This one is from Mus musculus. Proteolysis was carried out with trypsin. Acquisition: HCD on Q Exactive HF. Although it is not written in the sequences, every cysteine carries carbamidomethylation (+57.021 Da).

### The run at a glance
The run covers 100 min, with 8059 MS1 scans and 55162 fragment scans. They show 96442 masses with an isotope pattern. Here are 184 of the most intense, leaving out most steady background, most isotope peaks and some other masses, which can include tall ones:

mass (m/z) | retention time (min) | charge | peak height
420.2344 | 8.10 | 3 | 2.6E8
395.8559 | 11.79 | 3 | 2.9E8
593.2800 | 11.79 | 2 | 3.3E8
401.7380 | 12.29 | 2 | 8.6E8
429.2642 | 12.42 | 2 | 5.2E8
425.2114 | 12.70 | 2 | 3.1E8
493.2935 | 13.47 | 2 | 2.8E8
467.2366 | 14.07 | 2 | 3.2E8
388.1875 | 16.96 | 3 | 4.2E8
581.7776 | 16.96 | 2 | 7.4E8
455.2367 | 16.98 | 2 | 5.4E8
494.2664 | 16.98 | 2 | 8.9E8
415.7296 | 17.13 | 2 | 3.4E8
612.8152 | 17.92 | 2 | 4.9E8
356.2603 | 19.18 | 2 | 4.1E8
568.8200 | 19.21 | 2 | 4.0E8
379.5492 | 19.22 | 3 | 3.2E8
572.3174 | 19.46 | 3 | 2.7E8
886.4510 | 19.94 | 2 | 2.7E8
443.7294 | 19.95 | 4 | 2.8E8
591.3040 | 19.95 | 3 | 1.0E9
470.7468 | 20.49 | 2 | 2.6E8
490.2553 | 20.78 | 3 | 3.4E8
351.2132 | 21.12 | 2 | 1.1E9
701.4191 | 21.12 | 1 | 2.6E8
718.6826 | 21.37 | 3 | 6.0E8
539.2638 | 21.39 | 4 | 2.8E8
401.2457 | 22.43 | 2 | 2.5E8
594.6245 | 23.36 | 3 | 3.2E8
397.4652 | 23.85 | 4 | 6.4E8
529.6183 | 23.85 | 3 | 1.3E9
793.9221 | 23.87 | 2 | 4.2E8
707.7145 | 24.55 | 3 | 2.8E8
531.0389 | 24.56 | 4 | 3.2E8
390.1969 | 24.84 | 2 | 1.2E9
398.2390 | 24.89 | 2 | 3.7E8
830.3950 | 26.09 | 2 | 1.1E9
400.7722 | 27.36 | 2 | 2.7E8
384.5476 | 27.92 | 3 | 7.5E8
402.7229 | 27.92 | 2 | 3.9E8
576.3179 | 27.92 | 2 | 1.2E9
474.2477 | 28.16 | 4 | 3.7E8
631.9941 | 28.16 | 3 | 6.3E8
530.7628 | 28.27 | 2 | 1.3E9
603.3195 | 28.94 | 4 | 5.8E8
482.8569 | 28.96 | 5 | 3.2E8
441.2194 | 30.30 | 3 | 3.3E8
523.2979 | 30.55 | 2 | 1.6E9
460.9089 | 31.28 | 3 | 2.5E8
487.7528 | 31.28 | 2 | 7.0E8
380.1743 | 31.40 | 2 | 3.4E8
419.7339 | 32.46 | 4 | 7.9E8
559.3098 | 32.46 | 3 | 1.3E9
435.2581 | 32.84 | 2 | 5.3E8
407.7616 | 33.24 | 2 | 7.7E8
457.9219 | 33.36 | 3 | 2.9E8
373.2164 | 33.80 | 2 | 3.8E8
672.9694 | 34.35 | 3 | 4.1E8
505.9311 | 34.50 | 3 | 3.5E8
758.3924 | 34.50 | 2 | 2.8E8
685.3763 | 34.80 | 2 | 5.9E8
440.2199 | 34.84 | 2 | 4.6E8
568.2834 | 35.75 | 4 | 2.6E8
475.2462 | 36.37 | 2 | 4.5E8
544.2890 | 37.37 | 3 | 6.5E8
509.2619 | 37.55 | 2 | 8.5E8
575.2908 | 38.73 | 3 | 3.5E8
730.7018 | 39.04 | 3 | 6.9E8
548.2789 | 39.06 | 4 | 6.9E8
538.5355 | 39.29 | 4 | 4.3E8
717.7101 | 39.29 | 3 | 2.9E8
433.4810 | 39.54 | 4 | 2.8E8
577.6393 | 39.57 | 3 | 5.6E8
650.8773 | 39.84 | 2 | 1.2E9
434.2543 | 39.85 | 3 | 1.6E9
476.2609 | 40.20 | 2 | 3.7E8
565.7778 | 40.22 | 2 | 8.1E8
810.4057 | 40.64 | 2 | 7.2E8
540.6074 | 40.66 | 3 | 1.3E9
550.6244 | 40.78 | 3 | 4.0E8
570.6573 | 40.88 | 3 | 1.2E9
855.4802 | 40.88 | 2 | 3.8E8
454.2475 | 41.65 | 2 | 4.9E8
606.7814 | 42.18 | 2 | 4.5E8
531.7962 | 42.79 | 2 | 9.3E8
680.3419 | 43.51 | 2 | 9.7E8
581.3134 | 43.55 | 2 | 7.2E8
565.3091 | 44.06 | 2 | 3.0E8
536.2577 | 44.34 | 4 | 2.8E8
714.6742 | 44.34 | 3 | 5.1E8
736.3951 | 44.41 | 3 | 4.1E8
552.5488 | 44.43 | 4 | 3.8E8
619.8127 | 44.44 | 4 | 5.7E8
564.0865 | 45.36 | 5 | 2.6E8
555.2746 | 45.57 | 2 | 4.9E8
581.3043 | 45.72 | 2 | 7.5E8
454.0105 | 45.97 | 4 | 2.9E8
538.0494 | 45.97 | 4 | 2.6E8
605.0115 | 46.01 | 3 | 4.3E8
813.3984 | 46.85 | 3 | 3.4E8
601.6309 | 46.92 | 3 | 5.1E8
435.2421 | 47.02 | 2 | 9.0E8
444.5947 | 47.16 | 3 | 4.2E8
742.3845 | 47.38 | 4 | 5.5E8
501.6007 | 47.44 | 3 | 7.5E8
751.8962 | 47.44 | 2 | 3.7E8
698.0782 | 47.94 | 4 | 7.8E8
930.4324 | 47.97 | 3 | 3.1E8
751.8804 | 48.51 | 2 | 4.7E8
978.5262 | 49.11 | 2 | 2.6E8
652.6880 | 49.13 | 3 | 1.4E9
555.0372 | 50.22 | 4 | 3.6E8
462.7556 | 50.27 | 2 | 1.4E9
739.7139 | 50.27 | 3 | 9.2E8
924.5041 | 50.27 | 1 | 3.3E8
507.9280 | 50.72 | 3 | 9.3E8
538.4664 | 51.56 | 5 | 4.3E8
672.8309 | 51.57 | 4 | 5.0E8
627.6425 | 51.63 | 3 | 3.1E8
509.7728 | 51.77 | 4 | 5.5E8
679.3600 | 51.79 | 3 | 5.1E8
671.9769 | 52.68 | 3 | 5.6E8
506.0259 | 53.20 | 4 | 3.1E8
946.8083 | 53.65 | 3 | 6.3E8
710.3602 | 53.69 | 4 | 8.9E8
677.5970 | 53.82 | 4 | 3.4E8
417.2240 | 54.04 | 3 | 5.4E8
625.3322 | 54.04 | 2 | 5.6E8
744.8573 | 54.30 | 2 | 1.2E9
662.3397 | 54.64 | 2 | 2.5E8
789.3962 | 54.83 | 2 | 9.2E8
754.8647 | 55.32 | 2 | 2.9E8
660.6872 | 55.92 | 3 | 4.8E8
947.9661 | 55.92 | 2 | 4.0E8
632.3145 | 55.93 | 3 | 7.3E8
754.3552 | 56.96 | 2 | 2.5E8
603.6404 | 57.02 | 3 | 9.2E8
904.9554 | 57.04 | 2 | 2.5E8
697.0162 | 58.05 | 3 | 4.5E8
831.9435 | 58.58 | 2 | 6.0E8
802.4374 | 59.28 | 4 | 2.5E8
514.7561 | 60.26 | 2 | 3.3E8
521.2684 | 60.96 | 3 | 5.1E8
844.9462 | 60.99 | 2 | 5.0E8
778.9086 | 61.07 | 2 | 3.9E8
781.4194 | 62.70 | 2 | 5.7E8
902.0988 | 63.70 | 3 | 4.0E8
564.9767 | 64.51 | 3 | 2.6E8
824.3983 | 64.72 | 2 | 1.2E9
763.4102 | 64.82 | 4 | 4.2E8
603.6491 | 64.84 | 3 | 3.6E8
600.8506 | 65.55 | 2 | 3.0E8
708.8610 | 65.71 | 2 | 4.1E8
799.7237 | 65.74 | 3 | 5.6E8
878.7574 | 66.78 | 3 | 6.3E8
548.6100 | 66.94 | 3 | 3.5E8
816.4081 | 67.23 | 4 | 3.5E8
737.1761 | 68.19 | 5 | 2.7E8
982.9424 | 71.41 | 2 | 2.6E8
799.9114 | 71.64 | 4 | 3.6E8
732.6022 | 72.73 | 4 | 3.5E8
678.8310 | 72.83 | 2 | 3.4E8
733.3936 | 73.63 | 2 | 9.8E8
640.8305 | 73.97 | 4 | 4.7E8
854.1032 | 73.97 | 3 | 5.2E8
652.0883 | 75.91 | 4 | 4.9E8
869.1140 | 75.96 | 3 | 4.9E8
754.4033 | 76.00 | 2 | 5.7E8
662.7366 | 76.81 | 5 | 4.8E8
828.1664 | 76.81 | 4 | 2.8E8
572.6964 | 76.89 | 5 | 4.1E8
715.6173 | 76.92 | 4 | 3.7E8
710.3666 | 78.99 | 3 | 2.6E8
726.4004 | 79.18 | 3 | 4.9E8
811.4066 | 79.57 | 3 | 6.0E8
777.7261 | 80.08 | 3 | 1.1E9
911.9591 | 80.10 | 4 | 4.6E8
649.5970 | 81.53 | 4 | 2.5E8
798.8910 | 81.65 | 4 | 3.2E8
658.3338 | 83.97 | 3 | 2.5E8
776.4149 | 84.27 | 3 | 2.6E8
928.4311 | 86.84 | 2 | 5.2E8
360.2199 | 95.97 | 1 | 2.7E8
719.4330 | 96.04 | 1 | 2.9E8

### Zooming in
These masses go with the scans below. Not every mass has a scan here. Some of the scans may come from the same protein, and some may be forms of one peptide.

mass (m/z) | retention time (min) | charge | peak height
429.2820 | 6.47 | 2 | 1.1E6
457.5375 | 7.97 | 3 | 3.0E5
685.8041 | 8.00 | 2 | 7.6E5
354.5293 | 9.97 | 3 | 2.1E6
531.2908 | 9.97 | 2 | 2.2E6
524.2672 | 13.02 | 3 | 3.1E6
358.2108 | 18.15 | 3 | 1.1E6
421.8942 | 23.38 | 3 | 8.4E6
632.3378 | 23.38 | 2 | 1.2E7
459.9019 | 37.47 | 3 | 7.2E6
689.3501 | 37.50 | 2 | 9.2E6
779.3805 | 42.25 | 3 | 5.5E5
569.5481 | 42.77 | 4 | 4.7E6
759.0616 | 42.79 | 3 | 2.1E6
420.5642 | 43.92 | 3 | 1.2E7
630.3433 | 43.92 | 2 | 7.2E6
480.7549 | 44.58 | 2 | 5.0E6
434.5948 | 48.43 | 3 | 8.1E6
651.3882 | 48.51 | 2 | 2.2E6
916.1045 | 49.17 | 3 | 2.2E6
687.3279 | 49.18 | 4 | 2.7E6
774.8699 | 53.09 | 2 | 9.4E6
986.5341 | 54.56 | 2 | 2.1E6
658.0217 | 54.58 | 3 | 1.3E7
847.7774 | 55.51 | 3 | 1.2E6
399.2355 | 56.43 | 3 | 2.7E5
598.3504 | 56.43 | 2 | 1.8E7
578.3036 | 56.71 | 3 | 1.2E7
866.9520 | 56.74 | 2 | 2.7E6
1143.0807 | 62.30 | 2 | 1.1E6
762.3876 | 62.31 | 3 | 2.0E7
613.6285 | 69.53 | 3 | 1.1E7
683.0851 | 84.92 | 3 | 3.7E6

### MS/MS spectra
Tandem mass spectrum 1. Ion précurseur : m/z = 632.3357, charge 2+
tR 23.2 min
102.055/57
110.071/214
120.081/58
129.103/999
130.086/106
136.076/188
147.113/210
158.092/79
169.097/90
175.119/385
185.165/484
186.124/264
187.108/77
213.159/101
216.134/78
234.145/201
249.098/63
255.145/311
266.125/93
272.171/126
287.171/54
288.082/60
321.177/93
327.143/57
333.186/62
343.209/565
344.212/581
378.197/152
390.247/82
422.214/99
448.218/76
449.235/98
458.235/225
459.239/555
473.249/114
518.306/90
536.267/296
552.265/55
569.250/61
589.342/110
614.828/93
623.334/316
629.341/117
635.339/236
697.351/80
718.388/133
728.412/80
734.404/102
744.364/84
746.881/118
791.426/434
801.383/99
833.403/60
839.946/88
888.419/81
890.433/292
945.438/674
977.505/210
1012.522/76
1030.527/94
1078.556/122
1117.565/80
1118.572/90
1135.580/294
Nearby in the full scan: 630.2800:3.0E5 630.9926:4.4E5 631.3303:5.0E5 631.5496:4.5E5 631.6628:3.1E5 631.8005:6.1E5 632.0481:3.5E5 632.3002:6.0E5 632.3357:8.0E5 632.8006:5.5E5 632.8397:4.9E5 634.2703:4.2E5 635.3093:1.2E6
Labelled peaks:
147.113	y1 +K
234.145	y2 +S
321.177	y3 +S
378.197	y4 +G
449.235	y5 +A
536.267	y6 +S
635.339	y7 +V
734.404	y8 +V
791.426	y9 +G
977.505	y10 +W
1078.556	y11 +T
1135.580	y12 +G
186.124	b2 +KG
287.171	b3 +T
473.249	b4 +W
629.341	b6 +GV
728.412	b7 +V
1030.527	b11
1117.565	b12 +S
129.103	y1-H2O
130.086	y1-NH3
216.134	y2-H2O
169.097	b2-NH3
1012.522	b11-H2O
623.334	prec-H2O 2+
1118.572	b12 isotope
Suggested sequence: KGTWGVVSAGSSK
Confidence: almost certain, 99%
Runners-up: -

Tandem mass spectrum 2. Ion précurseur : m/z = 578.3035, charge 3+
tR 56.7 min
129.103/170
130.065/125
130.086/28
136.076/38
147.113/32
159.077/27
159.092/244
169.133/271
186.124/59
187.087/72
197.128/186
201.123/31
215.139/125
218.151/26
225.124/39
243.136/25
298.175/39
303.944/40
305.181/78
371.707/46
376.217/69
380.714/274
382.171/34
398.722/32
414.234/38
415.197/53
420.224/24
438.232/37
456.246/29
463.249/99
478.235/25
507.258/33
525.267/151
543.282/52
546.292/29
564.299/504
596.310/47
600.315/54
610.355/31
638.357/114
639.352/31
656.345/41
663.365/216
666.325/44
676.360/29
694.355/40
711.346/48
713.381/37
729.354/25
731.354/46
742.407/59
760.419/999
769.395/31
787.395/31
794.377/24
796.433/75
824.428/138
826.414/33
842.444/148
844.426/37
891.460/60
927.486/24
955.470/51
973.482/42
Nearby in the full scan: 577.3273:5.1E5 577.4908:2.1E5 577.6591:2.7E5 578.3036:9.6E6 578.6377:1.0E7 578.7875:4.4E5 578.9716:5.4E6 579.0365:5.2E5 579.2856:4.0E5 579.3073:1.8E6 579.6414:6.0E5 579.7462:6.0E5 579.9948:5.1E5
Labelled peaks:
147.113	y1 +K
218.151	y2 +A
305.181	y3 +S
376.217	y4 +A
463.249	y5 +S
564.299	y6 +T
663.365	y7 +V
760.419	y8 +P
380.714	y8 2+
891.460	y9 +M
243.136	b2 +EL
543.282	b5 +GKD
842.444	b7 +IW
973.482	b8 +M
129.103	y1-H2O
130.086	y1-NH3
201.123	y2-NH3
546.292	y6-H2O
742.407	y8-H2O
371.707	y8-H2O 2+
225.124	b2-H2O
525.267	b5-H2O
638.357	b6-H2O
824.428	b7-H2O
955.470	b8-H2O
478.235	b8-H2O 2+
215.139	a2
159.077	int(SA)
169.133	int(PV-CO)
186.124	int(GK)
197.128	int(PV)
298.175	int(PVT)
414.234	int(LGKD)
415.197	int(DIW)
456.246	int(PVTSA)
159.092	imm. W
Suggested sequence: ELGKDIWMPVTSASAK
Confidence: almost certain, 98%
Runners-up: -

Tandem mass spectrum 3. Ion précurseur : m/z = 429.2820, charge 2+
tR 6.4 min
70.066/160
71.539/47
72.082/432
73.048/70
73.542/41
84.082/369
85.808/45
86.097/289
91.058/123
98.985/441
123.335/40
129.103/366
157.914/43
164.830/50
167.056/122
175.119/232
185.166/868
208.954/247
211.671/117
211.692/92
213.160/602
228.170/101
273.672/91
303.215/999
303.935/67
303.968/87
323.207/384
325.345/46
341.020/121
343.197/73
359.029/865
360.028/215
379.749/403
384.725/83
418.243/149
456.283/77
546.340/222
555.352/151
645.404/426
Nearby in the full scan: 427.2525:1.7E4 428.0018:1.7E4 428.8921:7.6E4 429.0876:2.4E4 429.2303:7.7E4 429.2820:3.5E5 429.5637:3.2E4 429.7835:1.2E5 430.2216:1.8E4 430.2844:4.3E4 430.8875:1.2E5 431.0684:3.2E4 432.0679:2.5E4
Labelled peaks:
175.119	y1 +R
303.215	y2 +K
418.243	y3 +D
546.340	y4 +K
273.672	y4 2+
645.404	y5 +V
323.207	y5 2+
379.749	y6 2+ +L
213.160	b2 +VL
555.352	b5 +VKD
185.166	a2
228.170	int(VK)
343.197	int(VKD)
456.283	int(LVKD)
72.082	imm. V
84.082	imm. K-NH3
86.097	imm. L/I
Suggested sequence: VLVKDKR
Confidence: almost certain, 99%
Runners-up: -

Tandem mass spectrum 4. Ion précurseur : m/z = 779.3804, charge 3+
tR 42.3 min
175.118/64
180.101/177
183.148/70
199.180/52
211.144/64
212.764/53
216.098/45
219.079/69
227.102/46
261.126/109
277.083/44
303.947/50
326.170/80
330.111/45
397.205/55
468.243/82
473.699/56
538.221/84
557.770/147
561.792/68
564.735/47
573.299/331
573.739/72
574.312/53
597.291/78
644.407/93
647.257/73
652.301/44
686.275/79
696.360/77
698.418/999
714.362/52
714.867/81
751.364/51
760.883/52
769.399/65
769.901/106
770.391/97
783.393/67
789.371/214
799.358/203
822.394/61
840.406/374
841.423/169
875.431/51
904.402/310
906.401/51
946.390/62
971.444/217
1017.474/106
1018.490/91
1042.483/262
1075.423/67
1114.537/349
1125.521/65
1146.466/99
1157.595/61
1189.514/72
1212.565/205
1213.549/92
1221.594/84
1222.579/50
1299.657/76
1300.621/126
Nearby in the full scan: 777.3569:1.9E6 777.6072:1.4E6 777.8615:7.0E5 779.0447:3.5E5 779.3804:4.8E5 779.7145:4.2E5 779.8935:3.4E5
Labelled peaks:
175.118	y1 +R
573.299	y5
789.371	y7 +SE
904.402	y8 +D
1017.474	y9 +L
1114.537	y10 +P
557.770	y10 2+
261.126	b2 +IM(ox)
1221.594	b11
1018.490	b9-NH3
1157.595	b11-CH4SO
326.170	int(PLD)
397.205	int(IGEP)
Suggested sequence: IM(ox)AQNKYGIGEPLDSEPETAR as its M+1 isotope
Confidence: highly likely, 85%
Runners-up: -

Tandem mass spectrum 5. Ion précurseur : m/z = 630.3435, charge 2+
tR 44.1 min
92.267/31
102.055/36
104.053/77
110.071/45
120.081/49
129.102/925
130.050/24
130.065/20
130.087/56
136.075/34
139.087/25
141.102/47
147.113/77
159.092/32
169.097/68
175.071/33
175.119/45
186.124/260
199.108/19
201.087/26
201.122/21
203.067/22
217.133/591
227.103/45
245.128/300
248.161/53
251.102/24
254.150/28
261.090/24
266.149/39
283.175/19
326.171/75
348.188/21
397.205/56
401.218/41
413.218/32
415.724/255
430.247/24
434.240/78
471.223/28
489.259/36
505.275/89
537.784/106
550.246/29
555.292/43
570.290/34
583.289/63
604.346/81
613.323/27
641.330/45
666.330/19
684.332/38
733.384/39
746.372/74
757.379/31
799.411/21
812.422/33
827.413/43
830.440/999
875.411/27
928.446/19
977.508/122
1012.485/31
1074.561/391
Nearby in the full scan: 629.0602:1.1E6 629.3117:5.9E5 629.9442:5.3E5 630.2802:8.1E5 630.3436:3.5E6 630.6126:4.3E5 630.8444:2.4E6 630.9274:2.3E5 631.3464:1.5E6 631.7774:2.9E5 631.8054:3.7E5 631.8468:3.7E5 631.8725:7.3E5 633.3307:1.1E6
Labelled peaks:
147.113	y1 +K
248.161	y2 +T
434.240	y3 +W
505.275	y4 +A
604.346	y5 +V
733.384	y6 +E
830.440	y7 +P
415.724	y7 2+
977.508	y8 +F
489.259	y8 2+
1074.561	y9 +P
537.784	y9 2+
186.124	b2 +GK
283.175	b3 +P
430.247	b4 +F
129.102	y1-H2O
130.087	y1-NH3
169.097	b2-NH3
266.149	b3-NH3
413.218	b4-NH3
199.108	int(PE-CO)
217.133	int(PF-CO)
227.103	int(PE)
245.128	int(PF)
326.171	int(PEV)
397.205	int(PEVA)
471.223	int(PFPE)
570.290	int(PFPEV)
583.289	int(PEVAW)
641.330	int(PFPEVA)
684.332	int(PEVAWT)
102.055	imm. E
120.081	imm. F
159.092	imm. W
Suggested sequence: GKPFPEVAWTK
Confidence: almost certain, 99%
Runners-up: -
Looks chimeric with: DSMEVQWHEPVSDGGSK (3+), giving b2 203.067, y4 348.188, y6 550.246, y8 746.372, y9 875.411

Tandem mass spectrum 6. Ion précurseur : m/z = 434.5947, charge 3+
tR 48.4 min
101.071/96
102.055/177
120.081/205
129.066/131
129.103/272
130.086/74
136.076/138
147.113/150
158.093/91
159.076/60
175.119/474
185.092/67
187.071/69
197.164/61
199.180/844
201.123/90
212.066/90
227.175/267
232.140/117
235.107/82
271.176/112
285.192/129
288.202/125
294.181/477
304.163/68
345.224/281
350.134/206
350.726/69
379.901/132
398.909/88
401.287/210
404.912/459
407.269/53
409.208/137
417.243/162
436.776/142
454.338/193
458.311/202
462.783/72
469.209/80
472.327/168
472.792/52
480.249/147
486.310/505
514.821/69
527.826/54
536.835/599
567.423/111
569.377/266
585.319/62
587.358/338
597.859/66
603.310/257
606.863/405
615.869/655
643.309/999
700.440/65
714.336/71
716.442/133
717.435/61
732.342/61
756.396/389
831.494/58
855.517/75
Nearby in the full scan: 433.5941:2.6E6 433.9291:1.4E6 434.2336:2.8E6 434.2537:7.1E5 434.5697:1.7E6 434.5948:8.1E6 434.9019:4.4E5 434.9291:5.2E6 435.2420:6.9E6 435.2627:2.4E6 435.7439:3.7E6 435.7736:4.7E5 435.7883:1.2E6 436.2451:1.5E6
Labelled peaks:
175.119	y1 +R
288.202	y2 +I
401.287	y3 +I
472.327	y4 +A
569.377	y5 +P
285.192	y5 2+
716.442	y6 +F
436.776	y7 2+ +R
486.310	y8 2+ +V
536.835	y9 2+ +T
587.358	y10 2+ +T
615.869	y11 2+ +G
129.066	b2 +AG
158.093	y1-NH3
271.176	y2-NH3
855.517	y7-NH3
527.826	y9-H2O 2+
606.863	y11-H2O 2+
101.071	a2
120.081	imm. F
Suggested sequence: AGTTVRFPAIIR
Confidence: almost certain, 99%
Runners-up: -
Looks chimeric with: ILYADFK (2+), giving y1 147.113, b2 227.175, y2 294.181, y3 409.208, y4 480.249, y5 643.309, y6 756.396

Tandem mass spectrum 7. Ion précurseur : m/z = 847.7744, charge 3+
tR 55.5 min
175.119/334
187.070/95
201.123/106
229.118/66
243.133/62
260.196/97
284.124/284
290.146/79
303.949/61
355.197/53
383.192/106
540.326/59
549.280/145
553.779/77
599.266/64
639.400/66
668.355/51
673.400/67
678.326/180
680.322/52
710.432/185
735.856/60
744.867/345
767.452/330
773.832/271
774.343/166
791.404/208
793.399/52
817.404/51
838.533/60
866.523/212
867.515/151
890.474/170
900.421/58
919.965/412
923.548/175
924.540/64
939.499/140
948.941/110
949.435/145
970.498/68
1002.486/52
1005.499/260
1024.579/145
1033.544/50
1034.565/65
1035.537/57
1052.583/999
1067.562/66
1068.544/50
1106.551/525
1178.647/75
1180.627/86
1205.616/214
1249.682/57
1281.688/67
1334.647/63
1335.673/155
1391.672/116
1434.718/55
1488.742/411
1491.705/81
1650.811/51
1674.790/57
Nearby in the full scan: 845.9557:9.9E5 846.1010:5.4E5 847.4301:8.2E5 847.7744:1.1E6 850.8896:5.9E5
Labelled peaks:
175.119	y1 +R
290.146	y2 +D
549.280	y4 +MK
678.326	y5 +E
791.404	y6 +I
890.474	y7 +V
1005.499	y8 +D
1106.551	y9 +T
553.779	y9 2+
1205.616	y10 +V
1334.647	y11 +E
1391.672	y12 +G
1488.742	y13 +P
744.867	y13 2+
1674.790	y15 +GE
540.326	b5
639.400	b6 +V
710.432	b7 +A
767.452	b8 +G
866.523	b9 +V
923.548	b10 +G
1052.583	b11 +E
668.355	b14 2+ +PGE
735.856	y13-H2O 2+
1034.565	b11-H2O
817.404	b17-NH3 2+
187.070	int(GE)
201.123	int(VT)
229.118	int(EV)
243.133	int(IE)
284.124	int(GEP)
383.192	int(VGEP)
599.266	int(PGEVTD)
Suggested sequence: VRAVNVAGVGEPGEVTDVIEMKDR as its M+1 isotope
Confidence: almost certain, 99%
Runners-up: -

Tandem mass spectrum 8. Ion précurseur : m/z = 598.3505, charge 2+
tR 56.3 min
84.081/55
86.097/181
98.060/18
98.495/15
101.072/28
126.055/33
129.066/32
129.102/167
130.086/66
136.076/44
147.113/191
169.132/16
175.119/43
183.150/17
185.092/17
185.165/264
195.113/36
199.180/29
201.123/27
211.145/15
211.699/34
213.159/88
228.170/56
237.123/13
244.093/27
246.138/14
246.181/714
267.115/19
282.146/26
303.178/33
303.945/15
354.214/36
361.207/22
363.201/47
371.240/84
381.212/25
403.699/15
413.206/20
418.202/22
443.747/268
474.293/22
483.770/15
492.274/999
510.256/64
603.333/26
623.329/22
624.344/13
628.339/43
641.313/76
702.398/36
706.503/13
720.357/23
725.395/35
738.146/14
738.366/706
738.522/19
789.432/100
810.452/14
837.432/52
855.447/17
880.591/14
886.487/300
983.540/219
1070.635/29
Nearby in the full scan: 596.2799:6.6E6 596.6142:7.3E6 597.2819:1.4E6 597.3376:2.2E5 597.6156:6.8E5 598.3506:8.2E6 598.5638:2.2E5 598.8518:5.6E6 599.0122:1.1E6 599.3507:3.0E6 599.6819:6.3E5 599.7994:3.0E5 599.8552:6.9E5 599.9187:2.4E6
Labelled peaks:
147.113	y1 +K
246.181	y2 +V
361.207	y3 +D
474.293	y4 +L
603.333	y5 +E
702.398	y6 +V
789.432	y7 +S
886.487	y8 +P
443.747	y8 2+
983.540	y9 +P
492.274	y9 2+
213.159	b2 +LV
129.102	y1-H2O
130.086	y1-NH3
228.170	y2-H2O
185.165	a2
185.092	int(PS)
195.113	int(PP)
282.146	int(PPS)
381.212	int(VPPS)
413.206	int(PSVE)
510.256	int(PPSVE)
641.313	int(PSVELD)
84.081	imm. K-NH3
86.097	imm. L/I
Suggested sequence: LVPPSVELDVK
Confidence: almost certain, 99%
Runners-up: -

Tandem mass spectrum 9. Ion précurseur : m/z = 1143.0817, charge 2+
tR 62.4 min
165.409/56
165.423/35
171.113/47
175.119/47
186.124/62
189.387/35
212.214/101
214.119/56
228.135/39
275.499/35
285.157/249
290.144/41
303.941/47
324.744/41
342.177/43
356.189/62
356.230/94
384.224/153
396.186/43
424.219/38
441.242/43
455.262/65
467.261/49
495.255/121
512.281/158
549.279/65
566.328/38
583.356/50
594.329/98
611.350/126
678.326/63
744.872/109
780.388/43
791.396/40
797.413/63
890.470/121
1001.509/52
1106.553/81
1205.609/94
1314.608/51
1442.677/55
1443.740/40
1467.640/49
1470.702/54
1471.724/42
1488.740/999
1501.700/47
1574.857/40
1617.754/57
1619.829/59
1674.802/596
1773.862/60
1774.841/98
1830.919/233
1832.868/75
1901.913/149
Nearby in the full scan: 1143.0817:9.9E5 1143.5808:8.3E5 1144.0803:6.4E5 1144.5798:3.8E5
Labelled peaks:
175.119	y1 +R
290.144	y2 +D
549.279	y4 +MK
678.326	y5 +E
791.396	y6 +I
890.470	y7 +V
1106.553	y9 +TD
1205.609	y10 +V
1488.740	y13 +PGE
744.872	y13 2+
1617.754	y14 +E
1674.802	y15 +G
1773.862	y16 +V
1830.919	y17 +G
1901.913	y18 +A
171.113	b2 +AV
285.157	b3 +N
384.224	b4 +V
455.262	b5 +A
512.281	b6 +G
611.350	b7 +V
797.413	b9 +GE
1470.702	y13-H2O
1471.724	y13-NH3
495.255	b6-NH3
594.329	b7-NH3
780.388	b9-NH3
356.230	a4
583.356	a7
186.124	int(VN-CO)
214.119	int(VN)
228.135	int(VAG)
342.177	int(NVAG)
Suggested sequence: AVNVAGVGEPGEVTDVIEMKDR
Confidence: almost certain, 99%
Runners-up: -

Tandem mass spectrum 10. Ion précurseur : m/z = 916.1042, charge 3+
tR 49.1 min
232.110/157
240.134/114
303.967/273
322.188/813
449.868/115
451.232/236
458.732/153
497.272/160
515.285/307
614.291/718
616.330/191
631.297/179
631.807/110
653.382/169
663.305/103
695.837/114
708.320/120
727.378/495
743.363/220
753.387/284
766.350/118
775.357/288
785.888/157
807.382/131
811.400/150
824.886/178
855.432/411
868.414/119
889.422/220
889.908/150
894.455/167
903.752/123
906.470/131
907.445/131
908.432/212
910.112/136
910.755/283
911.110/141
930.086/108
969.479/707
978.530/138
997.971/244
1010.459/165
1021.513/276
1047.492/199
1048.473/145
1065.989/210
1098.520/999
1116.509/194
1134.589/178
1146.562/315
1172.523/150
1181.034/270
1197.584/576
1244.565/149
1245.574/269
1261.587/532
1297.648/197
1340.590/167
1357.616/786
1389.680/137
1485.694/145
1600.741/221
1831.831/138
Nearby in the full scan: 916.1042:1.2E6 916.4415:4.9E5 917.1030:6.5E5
Labelled peaks:
322.188	y2 +FR
451.232	y3 +E
614.291	y4 +Y
727.378	y5 +I
855.432	y6 +Q
969.479	y7 +N
1098.520	y8 +E
1197.584	y9 +V
1357.616	y10 +C
743.363	y11 2+ +K
1600.741	y12 +D
1065.989	y16 2+
1116.509	y17 2+ +T
1181.034	y18 2+ +E
515.285	b5
616.330	b6 +T
753.387	b7 +H
458.732	b8 2+ +Y
1047.492	b9 +M
1146.562	b10 +V
1261.587	b11 +D
631.297	b11 2+
1389.680	b12 +K
775.357	b13 2+ +C
824.886	b14 2+ +V
889.422	b15 2+ +E
1010.459	b17 2+ +NQ
1340.590	y10-NH3
1172.523	y18-NH3 2+
240.134	b3-H2O
497.272	b5-H2O
1244.565	b11-NH3
766.350	b13-H2O 2+
Suggested sequence: GSIKETHYMVDKCVENQIYEFR
Confidence: almost certain, 99%
Runners-up: -
Looks chimeric with: FDSGKYILTVENSSGSK (2+), giving y7 708.320, y8 807.382, b7 811.400, y9 908.432, y10 1021.513

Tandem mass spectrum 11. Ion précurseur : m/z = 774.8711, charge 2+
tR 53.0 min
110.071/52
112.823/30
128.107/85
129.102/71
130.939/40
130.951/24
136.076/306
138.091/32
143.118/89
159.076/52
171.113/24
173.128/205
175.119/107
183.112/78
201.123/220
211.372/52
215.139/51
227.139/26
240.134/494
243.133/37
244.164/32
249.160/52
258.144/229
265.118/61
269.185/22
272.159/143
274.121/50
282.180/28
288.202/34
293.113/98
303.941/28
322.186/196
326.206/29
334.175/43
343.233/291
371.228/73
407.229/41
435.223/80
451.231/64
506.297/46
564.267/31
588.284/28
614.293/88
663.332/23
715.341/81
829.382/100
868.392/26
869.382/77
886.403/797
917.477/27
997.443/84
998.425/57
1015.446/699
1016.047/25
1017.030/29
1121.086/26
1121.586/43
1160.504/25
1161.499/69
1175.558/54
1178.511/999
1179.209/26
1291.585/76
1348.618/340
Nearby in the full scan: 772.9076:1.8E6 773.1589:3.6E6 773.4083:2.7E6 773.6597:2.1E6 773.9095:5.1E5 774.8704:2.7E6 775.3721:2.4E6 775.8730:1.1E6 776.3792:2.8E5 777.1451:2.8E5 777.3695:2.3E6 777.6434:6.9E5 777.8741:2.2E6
Labelled peaks:
175.119	y1 +R
322.186	y2 +F
451.231	y3 +E
614.293	y4 +Y
715.341	y5 +T
829.382	y6 +N
886.403	y7 +G
1015.446	y8 +E
1178.511	y9 +Y
1291.585	y10 +L
1348.618	y11 +G
201.123	b2 +VT
258.144	b3 +G
371.228	b4 +L
663.332	b6 +YE
868.392	y7-H2O
869.382	y7-NH3
997.443	y8-H2O
998.425	y8-NH3
1160.504	y9-H2O
183.112	b2-H2O
240.134	b3-H2O
173.128	a2
343.233	a4
143.118	int(GL-CO)
159.076	int(TG)
171.113	int(GL)
265.118	int(TY)
272.159	int(TGL)
293.113	int(YE)
334.175	int(GLY)
435.223	int(TGLY)
136.076	imm. Y
Suggested sequence: VTGLYEGNTYEFR
Confidence: almost certain, 99%
Runners-up: -

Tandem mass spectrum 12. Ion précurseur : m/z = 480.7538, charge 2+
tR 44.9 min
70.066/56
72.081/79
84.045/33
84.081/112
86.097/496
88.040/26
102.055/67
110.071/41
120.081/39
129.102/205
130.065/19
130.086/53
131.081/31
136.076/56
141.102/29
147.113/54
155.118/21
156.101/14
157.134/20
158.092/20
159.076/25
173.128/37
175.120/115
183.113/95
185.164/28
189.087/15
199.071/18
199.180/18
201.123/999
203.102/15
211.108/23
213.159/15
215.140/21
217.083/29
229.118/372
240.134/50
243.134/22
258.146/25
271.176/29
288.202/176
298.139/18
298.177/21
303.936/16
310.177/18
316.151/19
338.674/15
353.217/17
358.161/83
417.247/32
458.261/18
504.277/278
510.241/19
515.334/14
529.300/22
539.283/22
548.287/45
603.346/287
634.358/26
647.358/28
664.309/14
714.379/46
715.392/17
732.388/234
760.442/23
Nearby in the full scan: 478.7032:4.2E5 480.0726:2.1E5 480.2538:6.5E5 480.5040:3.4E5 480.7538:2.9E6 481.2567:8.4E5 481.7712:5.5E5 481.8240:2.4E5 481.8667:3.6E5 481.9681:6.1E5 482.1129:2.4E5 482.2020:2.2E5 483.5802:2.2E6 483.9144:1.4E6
Labelled peaks:
175.120	y1 +R
288.202	y2 +I
417.247	y3 +E
504.277	y4 +S
603.346	y5 +V
732.388	y6 +E
229.118	b2 +DL
358.161	b3 +E
158.092	y1-NH3
271.176	y2-NH3
714.379	y6-H2O
211.108	b2-H2O
88.040	a1
201.123	a2
189.087	int(SE-CO)
199.071	int(SE-H2O)
215.140	int(LE-CO)
217.083	int(SE)
243.134	int(LE)
298.139	int(EVS-H2O)
316.151	int(EVS)
72.081	imm. V
84.045	imm. E-H2O
86.097	imm. L/I
102.055	imm. E
Suggested sequence: DLEVSEIR
Confidence: almost certain, 99%
Runners-up: -

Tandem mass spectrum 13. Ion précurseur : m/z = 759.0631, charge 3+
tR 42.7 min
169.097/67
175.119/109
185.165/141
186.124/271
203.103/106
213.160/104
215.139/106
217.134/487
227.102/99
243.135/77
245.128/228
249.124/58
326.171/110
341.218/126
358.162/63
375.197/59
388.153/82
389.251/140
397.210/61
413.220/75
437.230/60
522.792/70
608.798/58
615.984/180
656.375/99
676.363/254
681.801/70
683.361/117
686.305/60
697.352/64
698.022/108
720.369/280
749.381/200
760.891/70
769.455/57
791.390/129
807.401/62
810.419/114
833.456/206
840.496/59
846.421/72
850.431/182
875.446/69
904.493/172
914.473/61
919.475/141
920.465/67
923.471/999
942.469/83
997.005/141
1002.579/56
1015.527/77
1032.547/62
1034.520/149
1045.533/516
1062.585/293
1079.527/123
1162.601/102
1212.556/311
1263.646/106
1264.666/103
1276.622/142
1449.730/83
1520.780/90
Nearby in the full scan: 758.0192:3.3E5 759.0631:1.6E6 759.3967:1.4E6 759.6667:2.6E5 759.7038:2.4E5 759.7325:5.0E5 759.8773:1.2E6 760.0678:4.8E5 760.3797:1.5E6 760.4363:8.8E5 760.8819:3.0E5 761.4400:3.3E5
Relative to scan 5, this peptide measures about 1015.50 Da heavier. Shared peaks include that scan's b2. Shifted by that mass, divided by the ion's charge: scan 5's y1 to 1162.601 (y10 here), y2 to 1263.646 (y11 here), y3 to 1449.730 (y12 here), y4 to 1520.780 (y13 here), y7 2+ to 923.471 (y16 2+ here).
Labelled peaks:
175.119	y1 +R
389.251	y3 +LT
676.363	y6 +ATD
791.390	y7 +D
919.475	y8 +K
1034.520	y9 +D
1162.601	y10 +K
1263.646	y11 +T
1449.730	y12 +W
1520.780	y13 +A
760.891	y13 2+
810.419	y14 2+ +V
923.471	y16 2+ +PE
997.005	y17 2+ +F
1045.533	y18 2+ +P
697.352	y18 3+
186.124	b2 +GK
914.473	y16-H2O 2+
169.097	b2-NH3
413.220	b4-NH3
326.171	int(PEV)
397.210	int(PEVA)
Suggested sequence: GKPFPEVAWTKDKDATDLTR
Confidence: almost certain, 99%
Runners-up: -
Looks chimeric with: IEDEQALGM(ox)QLQK (2+), giving b2 243.135, b3 358.162, y6 720.369, y7 833.456, y8 904.493, y9 1032.547, y11 1276.622

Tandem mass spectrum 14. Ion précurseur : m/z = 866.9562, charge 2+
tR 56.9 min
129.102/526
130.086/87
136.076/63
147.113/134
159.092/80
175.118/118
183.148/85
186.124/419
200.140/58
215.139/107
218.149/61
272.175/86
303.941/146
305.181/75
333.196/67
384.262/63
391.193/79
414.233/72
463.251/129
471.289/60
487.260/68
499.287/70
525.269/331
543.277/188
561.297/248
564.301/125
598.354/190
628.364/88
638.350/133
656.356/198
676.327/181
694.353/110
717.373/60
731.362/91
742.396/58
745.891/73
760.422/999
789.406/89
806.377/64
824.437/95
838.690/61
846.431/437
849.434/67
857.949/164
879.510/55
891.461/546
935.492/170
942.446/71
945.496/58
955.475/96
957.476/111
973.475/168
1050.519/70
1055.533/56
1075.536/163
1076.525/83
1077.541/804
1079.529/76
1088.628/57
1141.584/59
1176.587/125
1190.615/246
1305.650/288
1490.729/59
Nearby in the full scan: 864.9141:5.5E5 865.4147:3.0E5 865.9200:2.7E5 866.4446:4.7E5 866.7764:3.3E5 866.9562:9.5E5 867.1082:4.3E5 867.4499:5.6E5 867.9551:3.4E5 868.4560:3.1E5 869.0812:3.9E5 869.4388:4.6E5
The same neutral mass as scan 2, at another charge and at about the same time. Shared peaks include that scan's b8, y1, y2, y3, y5, y6, y8 and y9.
Labelled peaks:
147.113	y1 +K
218.149	y2 +A
305.181	y3 +S
463.251	y5 +SA
564.301	y6 +T
760.422	y8 +PV
891.461	y9 +M
1077.541	y10 +W
1190.615	y11 +I
1305.650	y12 +D
717.373	y13 2+ +K
745.891	y14 2+ +G
543.277	b5
656.356	b6 +I
973.475	b8 +WM
129.102	y1-H2O
130.086	y1-NH3
200.140	y2-H2O
742.396	y8-H2O
525.269	b5-H2O
638.350	b6-H2O
824.437	b7-H2O
955.475	b8-H2O
215.139	a2
628.364	a6
857.949	prec-H2O 2+
186.124	int(GK)
414.233	int(LGKD)
159.092	imm. W
Suggested sequence: ELGKDIWMPVTSASAK
Confidence: highly likely, 90%
Runners-up: -

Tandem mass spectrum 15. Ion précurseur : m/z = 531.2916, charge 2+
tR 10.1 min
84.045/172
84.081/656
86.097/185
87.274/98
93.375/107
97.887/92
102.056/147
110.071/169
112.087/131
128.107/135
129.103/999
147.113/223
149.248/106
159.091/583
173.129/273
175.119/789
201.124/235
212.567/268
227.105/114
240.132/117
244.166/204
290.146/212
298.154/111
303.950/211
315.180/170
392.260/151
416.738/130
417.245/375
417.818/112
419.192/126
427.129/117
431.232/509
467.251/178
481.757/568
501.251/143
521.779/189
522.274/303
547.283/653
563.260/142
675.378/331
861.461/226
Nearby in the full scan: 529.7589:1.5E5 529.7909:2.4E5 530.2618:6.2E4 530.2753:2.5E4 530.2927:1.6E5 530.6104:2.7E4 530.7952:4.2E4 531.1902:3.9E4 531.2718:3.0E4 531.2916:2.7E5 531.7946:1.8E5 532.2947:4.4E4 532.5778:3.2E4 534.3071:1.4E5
Labelled peaks:
175.119	y1 +R
290.146	y2 +D
419.192	y3 +E
547.283	y4 +K
675.378	y5 +K
861.461	y6 +W
431.232	y6 2+
481.757	y7 2+ +T
201.124	b2 +VT
173.129	a2
315.180	int(WK)
84.045	imm. E-H2O
84.081	imm. K-NH3
102.056	imm. E
112.087	imm. R-NH3
159.091	imm. W
Suggested sequence: VTWKKEDR
Confidence: almost certain, 99%
Runners-up: -

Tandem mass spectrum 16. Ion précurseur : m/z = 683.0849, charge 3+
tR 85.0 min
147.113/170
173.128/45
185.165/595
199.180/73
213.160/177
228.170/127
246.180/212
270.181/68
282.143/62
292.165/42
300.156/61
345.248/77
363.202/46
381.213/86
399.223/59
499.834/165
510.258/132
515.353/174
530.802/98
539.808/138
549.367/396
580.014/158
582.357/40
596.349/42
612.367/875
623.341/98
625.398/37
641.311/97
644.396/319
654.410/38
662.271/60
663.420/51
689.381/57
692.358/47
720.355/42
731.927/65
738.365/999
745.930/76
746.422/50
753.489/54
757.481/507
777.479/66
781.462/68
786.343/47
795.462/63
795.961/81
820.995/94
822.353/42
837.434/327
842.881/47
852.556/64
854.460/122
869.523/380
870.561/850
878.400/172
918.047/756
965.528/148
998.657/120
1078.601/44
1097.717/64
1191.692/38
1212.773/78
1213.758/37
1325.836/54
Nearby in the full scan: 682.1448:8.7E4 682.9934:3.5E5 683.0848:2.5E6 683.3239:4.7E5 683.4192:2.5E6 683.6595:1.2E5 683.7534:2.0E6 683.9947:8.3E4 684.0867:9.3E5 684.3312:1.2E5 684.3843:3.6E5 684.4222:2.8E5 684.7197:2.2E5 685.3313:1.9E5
Relative to scan 8, this peptide measures about 851.55 Da heavier. The peaks in common include that scan's b2, y1 and y2. Shifted by that mass, divided by the ion's charge: scan 8's y4 to 1325.836 (y12 here), y8 2+ to 869.523 (y16 2+ here), y9 2+ to 918.047 (y17 2+ here).
Labelled peaks:
147.113	y1 +K
246.180	y2 +V
345.248	y3 +V
173.128	y3 2+
515.353	y5 +GL
644.396	y6 +E
757.481	y7 +I
870.561	y8 +L
998.657	y9 +K
499.834	y9 2+
1097.717	y10 +V
549.367	y10 2+
1325.836	y12 +LD
663.420	y12 2+
777.479	y14 2+ +VE
820.995	y15 2+ +S
869.523	y16 2+ +P
580.014	y16 3+
918.047	y17 2+ +P
612.367	y17 3+
213.160	b2 +LV
795.462	b15 2+
228.170	y2-H2O
852.556	y8-H2O
654.410	y12-H2O 2+
185.165	a2
270.181	int(GLV)
282.143	int(PPS)
300.156	int(IEG)
381.213	int(VPPS)
399.223	int(EGLV)
510.258	int(PPSVE)
623.341	int(PPSVEL)
641.311	int(PSVELD)
795.961	b15 2+ isotope
Suggested sequence: LVPPSVELDVKLIEGLVVK
Confidence: almost certain, 99%
Runners-up: -

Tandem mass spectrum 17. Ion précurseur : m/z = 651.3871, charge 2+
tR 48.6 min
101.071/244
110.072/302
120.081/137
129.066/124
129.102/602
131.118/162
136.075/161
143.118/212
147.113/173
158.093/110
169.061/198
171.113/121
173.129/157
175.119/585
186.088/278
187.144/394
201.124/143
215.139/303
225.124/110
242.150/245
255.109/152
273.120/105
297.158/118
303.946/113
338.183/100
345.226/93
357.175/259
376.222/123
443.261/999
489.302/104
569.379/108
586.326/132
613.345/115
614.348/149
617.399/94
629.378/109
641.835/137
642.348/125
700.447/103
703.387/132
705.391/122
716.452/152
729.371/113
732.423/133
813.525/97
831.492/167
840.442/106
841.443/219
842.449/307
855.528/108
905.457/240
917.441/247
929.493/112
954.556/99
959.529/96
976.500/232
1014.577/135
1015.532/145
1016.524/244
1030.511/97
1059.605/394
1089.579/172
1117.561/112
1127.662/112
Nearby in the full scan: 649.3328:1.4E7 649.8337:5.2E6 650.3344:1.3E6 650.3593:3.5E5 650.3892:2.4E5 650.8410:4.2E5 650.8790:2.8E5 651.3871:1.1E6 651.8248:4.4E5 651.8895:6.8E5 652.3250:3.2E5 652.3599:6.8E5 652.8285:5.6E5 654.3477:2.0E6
The same neutral mass as scan 6, in a different charge state and at about the same time. The peaks in common include scan 6's b2, y1, y5 and y6.
Labelled peaks:
175.119	y1 +R
569.379	y5
716.452	y6 +F
129.066	b2 +AG
1014.577	b10
1127.662	b11 +I
158.093	y1-NH3
855.528	y7-NH3
101.071	a2
120.081	imm. F
Suggested sequence: AGTTVRFPAIIR
Confidence: highly likely, 90%
Runners-up: -
Looks chimeric with: TLLASEEAIAASK (2+), giving y1 147.113, b2 215.139, y4 376.222, y5 489.302, y9 905.457, y10 976.500, y11 1089.579

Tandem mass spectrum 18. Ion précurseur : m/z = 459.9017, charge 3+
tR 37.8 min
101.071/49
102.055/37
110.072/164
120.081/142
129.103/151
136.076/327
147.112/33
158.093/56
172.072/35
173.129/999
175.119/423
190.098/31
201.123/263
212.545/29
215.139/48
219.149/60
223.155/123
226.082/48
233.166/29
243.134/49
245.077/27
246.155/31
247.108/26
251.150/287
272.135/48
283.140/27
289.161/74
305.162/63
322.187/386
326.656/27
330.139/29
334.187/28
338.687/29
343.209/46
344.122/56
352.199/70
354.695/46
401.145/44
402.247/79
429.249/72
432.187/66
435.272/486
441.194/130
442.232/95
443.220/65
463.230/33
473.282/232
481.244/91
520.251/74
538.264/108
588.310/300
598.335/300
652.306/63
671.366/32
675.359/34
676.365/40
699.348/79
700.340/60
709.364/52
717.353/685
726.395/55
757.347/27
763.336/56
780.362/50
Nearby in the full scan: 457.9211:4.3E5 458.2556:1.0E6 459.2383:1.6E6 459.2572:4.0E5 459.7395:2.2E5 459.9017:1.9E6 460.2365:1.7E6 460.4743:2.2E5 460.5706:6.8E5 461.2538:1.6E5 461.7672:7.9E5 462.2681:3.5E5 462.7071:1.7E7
Labelled peaks:
175.119	y1 +R
322.187	y2 +F
435.272	y3 +L
598.335	y4 +Y
726.395	y5 +Q
251.150	b2 +HL
352.199	b3 +T
481.244	b4 +E
538.264	b5 +G
652.306	b6 +N
326.656	b6 2+
780.362	b7 +Q
158.093	y1-NH3
305.162	y2-NH3
709.364	y5-NH3
334.187	b3-H2O
463.230	b4-H2O
520.251	b5-H2O
763.336	b7-NH3
223.155	a2
172.072	int(GN)
215.139	int(LT)
101.071	imm. Q
102.055	imm. E
110.072	imm. H
120.081	imm. F
136.076	imm. Y
Suggested sequence: HLTEGNQYLFR
Confidence: almost certain, 99%
Runners-up: -

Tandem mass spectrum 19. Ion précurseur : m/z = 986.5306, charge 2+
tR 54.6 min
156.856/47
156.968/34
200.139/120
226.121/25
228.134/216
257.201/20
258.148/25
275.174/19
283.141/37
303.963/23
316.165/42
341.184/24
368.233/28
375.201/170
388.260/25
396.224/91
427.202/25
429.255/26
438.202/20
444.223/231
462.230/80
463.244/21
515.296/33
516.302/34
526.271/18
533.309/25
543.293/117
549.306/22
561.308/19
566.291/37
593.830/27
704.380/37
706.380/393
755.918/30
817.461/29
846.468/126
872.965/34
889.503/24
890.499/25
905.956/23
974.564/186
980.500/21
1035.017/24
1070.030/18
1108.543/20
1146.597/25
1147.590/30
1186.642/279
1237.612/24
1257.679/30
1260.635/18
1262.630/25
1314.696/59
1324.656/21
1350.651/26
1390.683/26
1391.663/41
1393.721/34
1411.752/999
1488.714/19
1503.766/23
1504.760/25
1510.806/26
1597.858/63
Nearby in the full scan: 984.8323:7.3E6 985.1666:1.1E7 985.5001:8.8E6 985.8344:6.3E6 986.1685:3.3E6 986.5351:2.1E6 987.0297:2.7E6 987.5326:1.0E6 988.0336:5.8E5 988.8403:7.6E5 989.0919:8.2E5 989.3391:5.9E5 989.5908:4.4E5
Labelled peaks:
549.306	y5
846.468	y8 +PTV
974.564	y9 +K
1186.642	y11 +PD
593.830	y11 2+
1257.679	y12 +A
1314.696	y13 +G
1411.752	y14 +P
706.380	y14 2+
755.918	y15 2+ +V
1597.858	y16 +S
872.965	y17 2+ +F
228.134	b2 +NL
375.201	b3 +F
462.230	b4 +S
561.308	b5 +V
1510.806	b15
1393.721	y14-H2O
444.223	b4-H2O
543.293	b5-H2O
980.500	b10-H2O
200.139	a2
533.309	a5
226.121	int(PGA)
341.184	int(PDK)
566.291	int(PGAPDK)
Suggested sequence: NLFSVPGAPDKPTVSSVTR
Confidence: almost certain, 99%
Runners-up: -

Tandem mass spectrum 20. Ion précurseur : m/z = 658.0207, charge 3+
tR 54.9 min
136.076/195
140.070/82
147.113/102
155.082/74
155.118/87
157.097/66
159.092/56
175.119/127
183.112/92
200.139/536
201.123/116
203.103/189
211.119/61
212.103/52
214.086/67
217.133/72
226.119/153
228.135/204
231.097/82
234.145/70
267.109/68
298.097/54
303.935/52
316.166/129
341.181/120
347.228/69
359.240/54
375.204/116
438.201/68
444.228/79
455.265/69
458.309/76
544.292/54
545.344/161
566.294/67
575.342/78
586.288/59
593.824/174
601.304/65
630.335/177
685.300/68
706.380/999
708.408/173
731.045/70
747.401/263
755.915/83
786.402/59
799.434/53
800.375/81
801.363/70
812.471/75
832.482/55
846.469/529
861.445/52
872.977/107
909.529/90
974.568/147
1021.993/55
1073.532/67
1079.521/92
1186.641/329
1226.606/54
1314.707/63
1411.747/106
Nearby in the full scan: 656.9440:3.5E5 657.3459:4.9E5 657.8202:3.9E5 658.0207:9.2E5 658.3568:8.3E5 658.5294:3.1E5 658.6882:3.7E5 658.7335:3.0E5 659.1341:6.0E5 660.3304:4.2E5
Same neutral mass as scan 19, at another charge and at about the same time. Shared peaks include that scan's y9, y11, y11 2+, y13, y14, y14 2+, y15 2+ and y17 2+.
Labelled peaks:
175.119	y1 +R
846.469	y8
974.568	y9 +K
1186.641	y11 +PD
593.824	y11 2+
1314.707	y13 +GA
1411.747	y14 +P
706.380	y14 2+
755.915	y15 2+ +V
799.434	y16 2+ +S
872.977	y17 2+ +F
228.135	b2 +NL
375.204	b3 +F
747.401	y15-NH3 2+
444.228	b4-H2O
200.139	a2
155.082	int(PG)
183.112	int(TV-H2O)
201.123	int(TV)
226.119	int(PGA)
341.181	int(PDK)
438.201	int(PGAPD)
566.294	int(PGAPDK)
Suggested sequence: NLFSVPGAPDKPTVSSVTR
Confidence: almost certain, 99%
Runners-up: -

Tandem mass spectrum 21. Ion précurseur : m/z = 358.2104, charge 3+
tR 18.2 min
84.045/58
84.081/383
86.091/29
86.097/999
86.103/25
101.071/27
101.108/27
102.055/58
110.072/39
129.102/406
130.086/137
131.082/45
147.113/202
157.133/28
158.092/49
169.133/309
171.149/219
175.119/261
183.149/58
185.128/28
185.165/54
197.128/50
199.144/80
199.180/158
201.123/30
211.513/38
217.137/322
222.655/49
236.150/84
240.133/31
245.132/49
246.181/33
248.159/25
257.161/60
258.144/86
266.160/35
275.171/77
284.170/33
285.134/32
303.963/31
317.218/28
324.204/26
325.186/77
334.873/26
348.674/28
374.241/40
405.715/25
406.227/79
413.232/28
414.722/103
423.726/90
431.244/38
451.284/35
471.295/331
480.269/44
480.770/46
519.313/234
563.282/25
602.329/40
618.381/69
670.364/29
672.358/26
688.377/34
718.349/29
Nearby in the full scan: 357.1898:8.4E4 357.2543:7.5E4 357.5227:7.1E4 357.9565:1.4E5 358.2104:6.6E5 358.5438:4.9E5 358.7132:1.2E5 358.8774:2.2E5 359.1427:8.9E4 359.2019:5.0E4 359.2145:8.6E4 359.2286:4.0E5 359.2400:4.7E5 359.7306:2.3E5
Labelled peaks:
147.113	y1 +K
284.170	y2 +H
431.244	y3 +F
688.377	y5 +EK
423.726	y7 2+ +GT
480.269	y8 2+ +I
129.102	y1-H2O
130.086	y1-NH3
266.160	y2-H2O
413.232	y3-H2O
670.364	y5-H2O
414.722	y7-H2O 2+
199.180	a2
84.045	imm. E-H2O
84.081	imm. K-NH3
86.097	imm. L/I
101.108	imm. K
102.055	imm. E
110.072	imm. H
480.770	y8 2+ isotope
Suggested sequence: LIGTEKFHK
Confidence: almost certain, 99%
Runners-up: -

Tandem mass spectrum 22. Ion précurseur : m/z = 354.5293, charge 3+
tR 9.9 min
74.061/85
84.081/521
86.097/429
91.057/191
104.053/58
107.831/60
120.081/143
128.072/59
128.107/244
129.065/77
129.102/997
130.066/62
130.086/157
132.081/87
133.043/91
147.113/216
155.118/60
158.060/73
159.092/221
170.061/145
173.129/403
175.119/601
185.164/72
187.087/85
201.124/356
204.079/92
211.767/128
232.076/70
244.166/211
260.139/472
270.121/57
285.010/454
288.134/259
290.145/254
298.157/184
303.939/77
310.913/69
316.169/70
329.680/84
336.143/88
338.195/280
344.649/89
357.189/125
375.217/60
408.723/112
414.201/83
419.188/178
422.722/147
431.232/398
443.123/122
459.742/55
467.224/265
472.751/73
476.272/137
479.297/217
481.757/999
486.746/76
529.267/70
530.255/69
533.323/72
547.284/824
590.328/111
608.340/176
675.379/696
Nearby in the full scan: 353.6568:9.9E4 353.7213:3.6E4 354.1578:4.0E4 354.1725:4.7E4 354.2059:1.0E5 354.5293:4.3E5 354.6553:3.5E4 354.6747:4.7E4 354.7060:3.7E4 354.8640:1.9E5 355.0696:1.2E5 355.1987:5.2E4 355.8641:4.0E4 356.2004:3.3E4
Same neutral mass as scan 15, at another charge and at about the same time. Recurring here: that scan's b2, y1, y2, y3, y4, y5, y6 2+ and y7 2+.
Labelled peaks:
175.119	y1 +R
290.145	y2 +D
419.188	y3 +E
547.284	y4 +K
675.379	y5 +K
338.195	y5 2+
431.232	y6 2+ +W
481.757	y7 2+ +T
201.124	b2 +VT
530.255	y4-NH3
329.680	y5-NH3 2+
422.722	y6-NH3 2+
472.751	y7-H2O 2+
173.129	a2
260.139	int(TW-CO)
288.134	int(TW)
74.061	imm. T
84.081	imm. K-NH3
159.092	imm. W
Suggested sequence: VTWKKEDR
Confidence: almost certain, 99%
Runners-up: -

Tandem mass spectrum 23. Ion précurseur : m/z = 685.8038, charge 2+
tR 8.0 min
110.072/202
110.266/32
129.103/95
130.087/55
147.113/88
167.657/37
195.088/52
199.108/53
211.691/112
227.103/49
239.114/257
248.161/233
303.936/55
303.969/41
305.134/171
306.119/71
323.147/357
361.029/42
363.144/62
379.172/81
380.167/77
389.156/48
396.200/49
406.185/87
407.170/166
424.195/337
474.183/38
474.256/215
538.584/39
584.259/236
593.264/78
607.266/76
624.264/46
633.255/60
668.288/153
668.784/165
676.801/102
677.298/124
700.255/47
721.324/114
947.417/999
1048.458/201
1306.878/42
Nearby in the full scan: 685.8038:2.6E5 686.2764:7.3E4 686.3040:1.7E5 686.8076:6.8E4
Labelled peaks:
147.113	y1 +K
248.161	y2 +T
474.256	y4 +PE
721.324	y6 +SC
947.417	y8 +PE
1048.458	y9 +T
593.264	y10 2+ +H
323.147	b3 +ANH
424.195	b4 +T
129.103	y1-H2O
130.087	y1-NH3
584.259	y10-H2O 2+
305.134	b3-H2O
306.119	b3-NH3
406.185	b4-H2O
407.170	b4-NH3
396.200	a4
676.801	prec-H2O 2+
677.298	prec-NH3 2+
199.108	int(TP)
227.103	int(PE)
239.114	int(HT)
110.072	imm. H
Suggested sequence: ANHTPESCPETK
Confidence: almost certain, 99%
Runners-up: -

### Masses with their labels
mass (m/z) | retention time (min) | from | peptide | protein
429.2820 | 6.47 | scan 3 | VLVKDKR | Ttn
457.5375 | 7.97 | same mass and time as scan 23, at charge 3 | ANHTPESCPETK | Ttn
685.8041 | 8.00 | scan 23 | ANHTPESCPETK | Ttn
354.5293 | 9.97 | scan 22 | VTWKKEDR | Ttn
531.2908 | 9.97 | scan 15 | VTWKKEDR | Ttn
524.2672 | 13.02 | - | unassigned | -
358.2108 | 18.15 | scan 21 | LIGTEKFHK | Ttn
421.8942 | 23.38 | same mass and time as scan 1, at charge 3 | KGTWGVVSAGSSK | Ttn
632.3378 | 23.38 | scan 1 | KGTWGVVSAGSSK | Ttn
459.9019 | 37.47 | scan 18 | HLTEGNQYLFR | Ttn
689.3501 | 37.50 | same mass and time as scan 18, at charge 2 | HLTEGNQYLFR | Ttn
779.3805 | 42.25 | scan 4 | IM(ox)AQNKYGIGEPLDSEPETAR as its M+1 isotope | Ttn
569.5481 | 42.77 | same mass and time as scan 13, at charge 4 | GKPFPEVAWTKDKDATDLTR | Ttn
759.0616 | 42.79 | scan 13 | GKPFPEVAWTKDKDATDLTR | Ttn
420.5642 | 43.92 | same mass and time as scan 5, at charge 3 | GKPFPEVAWTK | Ttn
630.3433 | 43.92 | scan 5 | GKPFPEVAWTK | Ttn
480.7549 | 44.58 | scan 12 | DLEVSEIR | Ttn
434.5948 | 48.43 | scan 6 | AGTTVRFPAIIR | Ttn
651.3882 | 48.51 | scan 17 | AGTTVRFPAIIR | Ttn
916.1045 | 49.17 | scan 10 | GSIKETHYMVDKCVENQIYEFR | Ttn
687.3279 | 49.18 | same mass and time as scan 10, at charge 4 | GSIKETHYMVDKCVENQIYEFR | Ttn
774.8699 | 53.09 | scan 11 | VTGLYEGNTYEFR | Ttn
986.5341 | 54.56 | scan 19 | NLFSVPGAPDKPTVSSVTR | Ttn
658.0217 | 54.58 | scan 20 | NLFSVPGAPDKPTVSSVTR | Ttn
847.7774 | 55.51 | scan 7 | VRAVNVAGVGEPGEVTDVIEMKDR as its M+1 isotope | Ttn
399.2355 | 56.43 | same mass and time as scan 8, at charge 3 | LVPPSVELDVK | Ttn
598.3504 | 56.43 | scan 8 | LVPPSVELDVK | Ttn
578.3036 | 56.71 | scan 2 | ELGKDIWMPVTSASAK | Ttn
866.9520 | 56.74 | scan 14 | ELGKDIWMPVTSASAK | Ttn
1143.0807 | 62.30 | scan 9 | AVNVAGVGEPGEVTDVIEMKDR | Ttn
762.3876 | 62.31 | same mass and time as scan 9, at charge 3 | AVNVAGVGEPGEVTDVIEMKDR | Ttn
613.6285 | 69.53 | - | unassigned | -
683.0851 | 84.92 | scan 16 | LVPPSVELDVKLIEGLVVK | Ttn

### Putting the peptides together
- Scans 1, 2, 3, 4, 5, 6, 7, 8, 9, 10, 11, 12, 13, 14, 15, 16, 17, 18, 19, 20, 21, 22 and 23: 19 peptides of Titin (Ttn, A2ASS6). These scans cover residues 18080-18119, 18284-18307, 18546-18554, 18742-18757, 18951-18962, 19039-19046, 19104-19111, 19161-19171, 19294-19324, 19437-19449, 19553-19565, 19737-19743, 19942-19963 and 20016-20035 of its 35213 residues.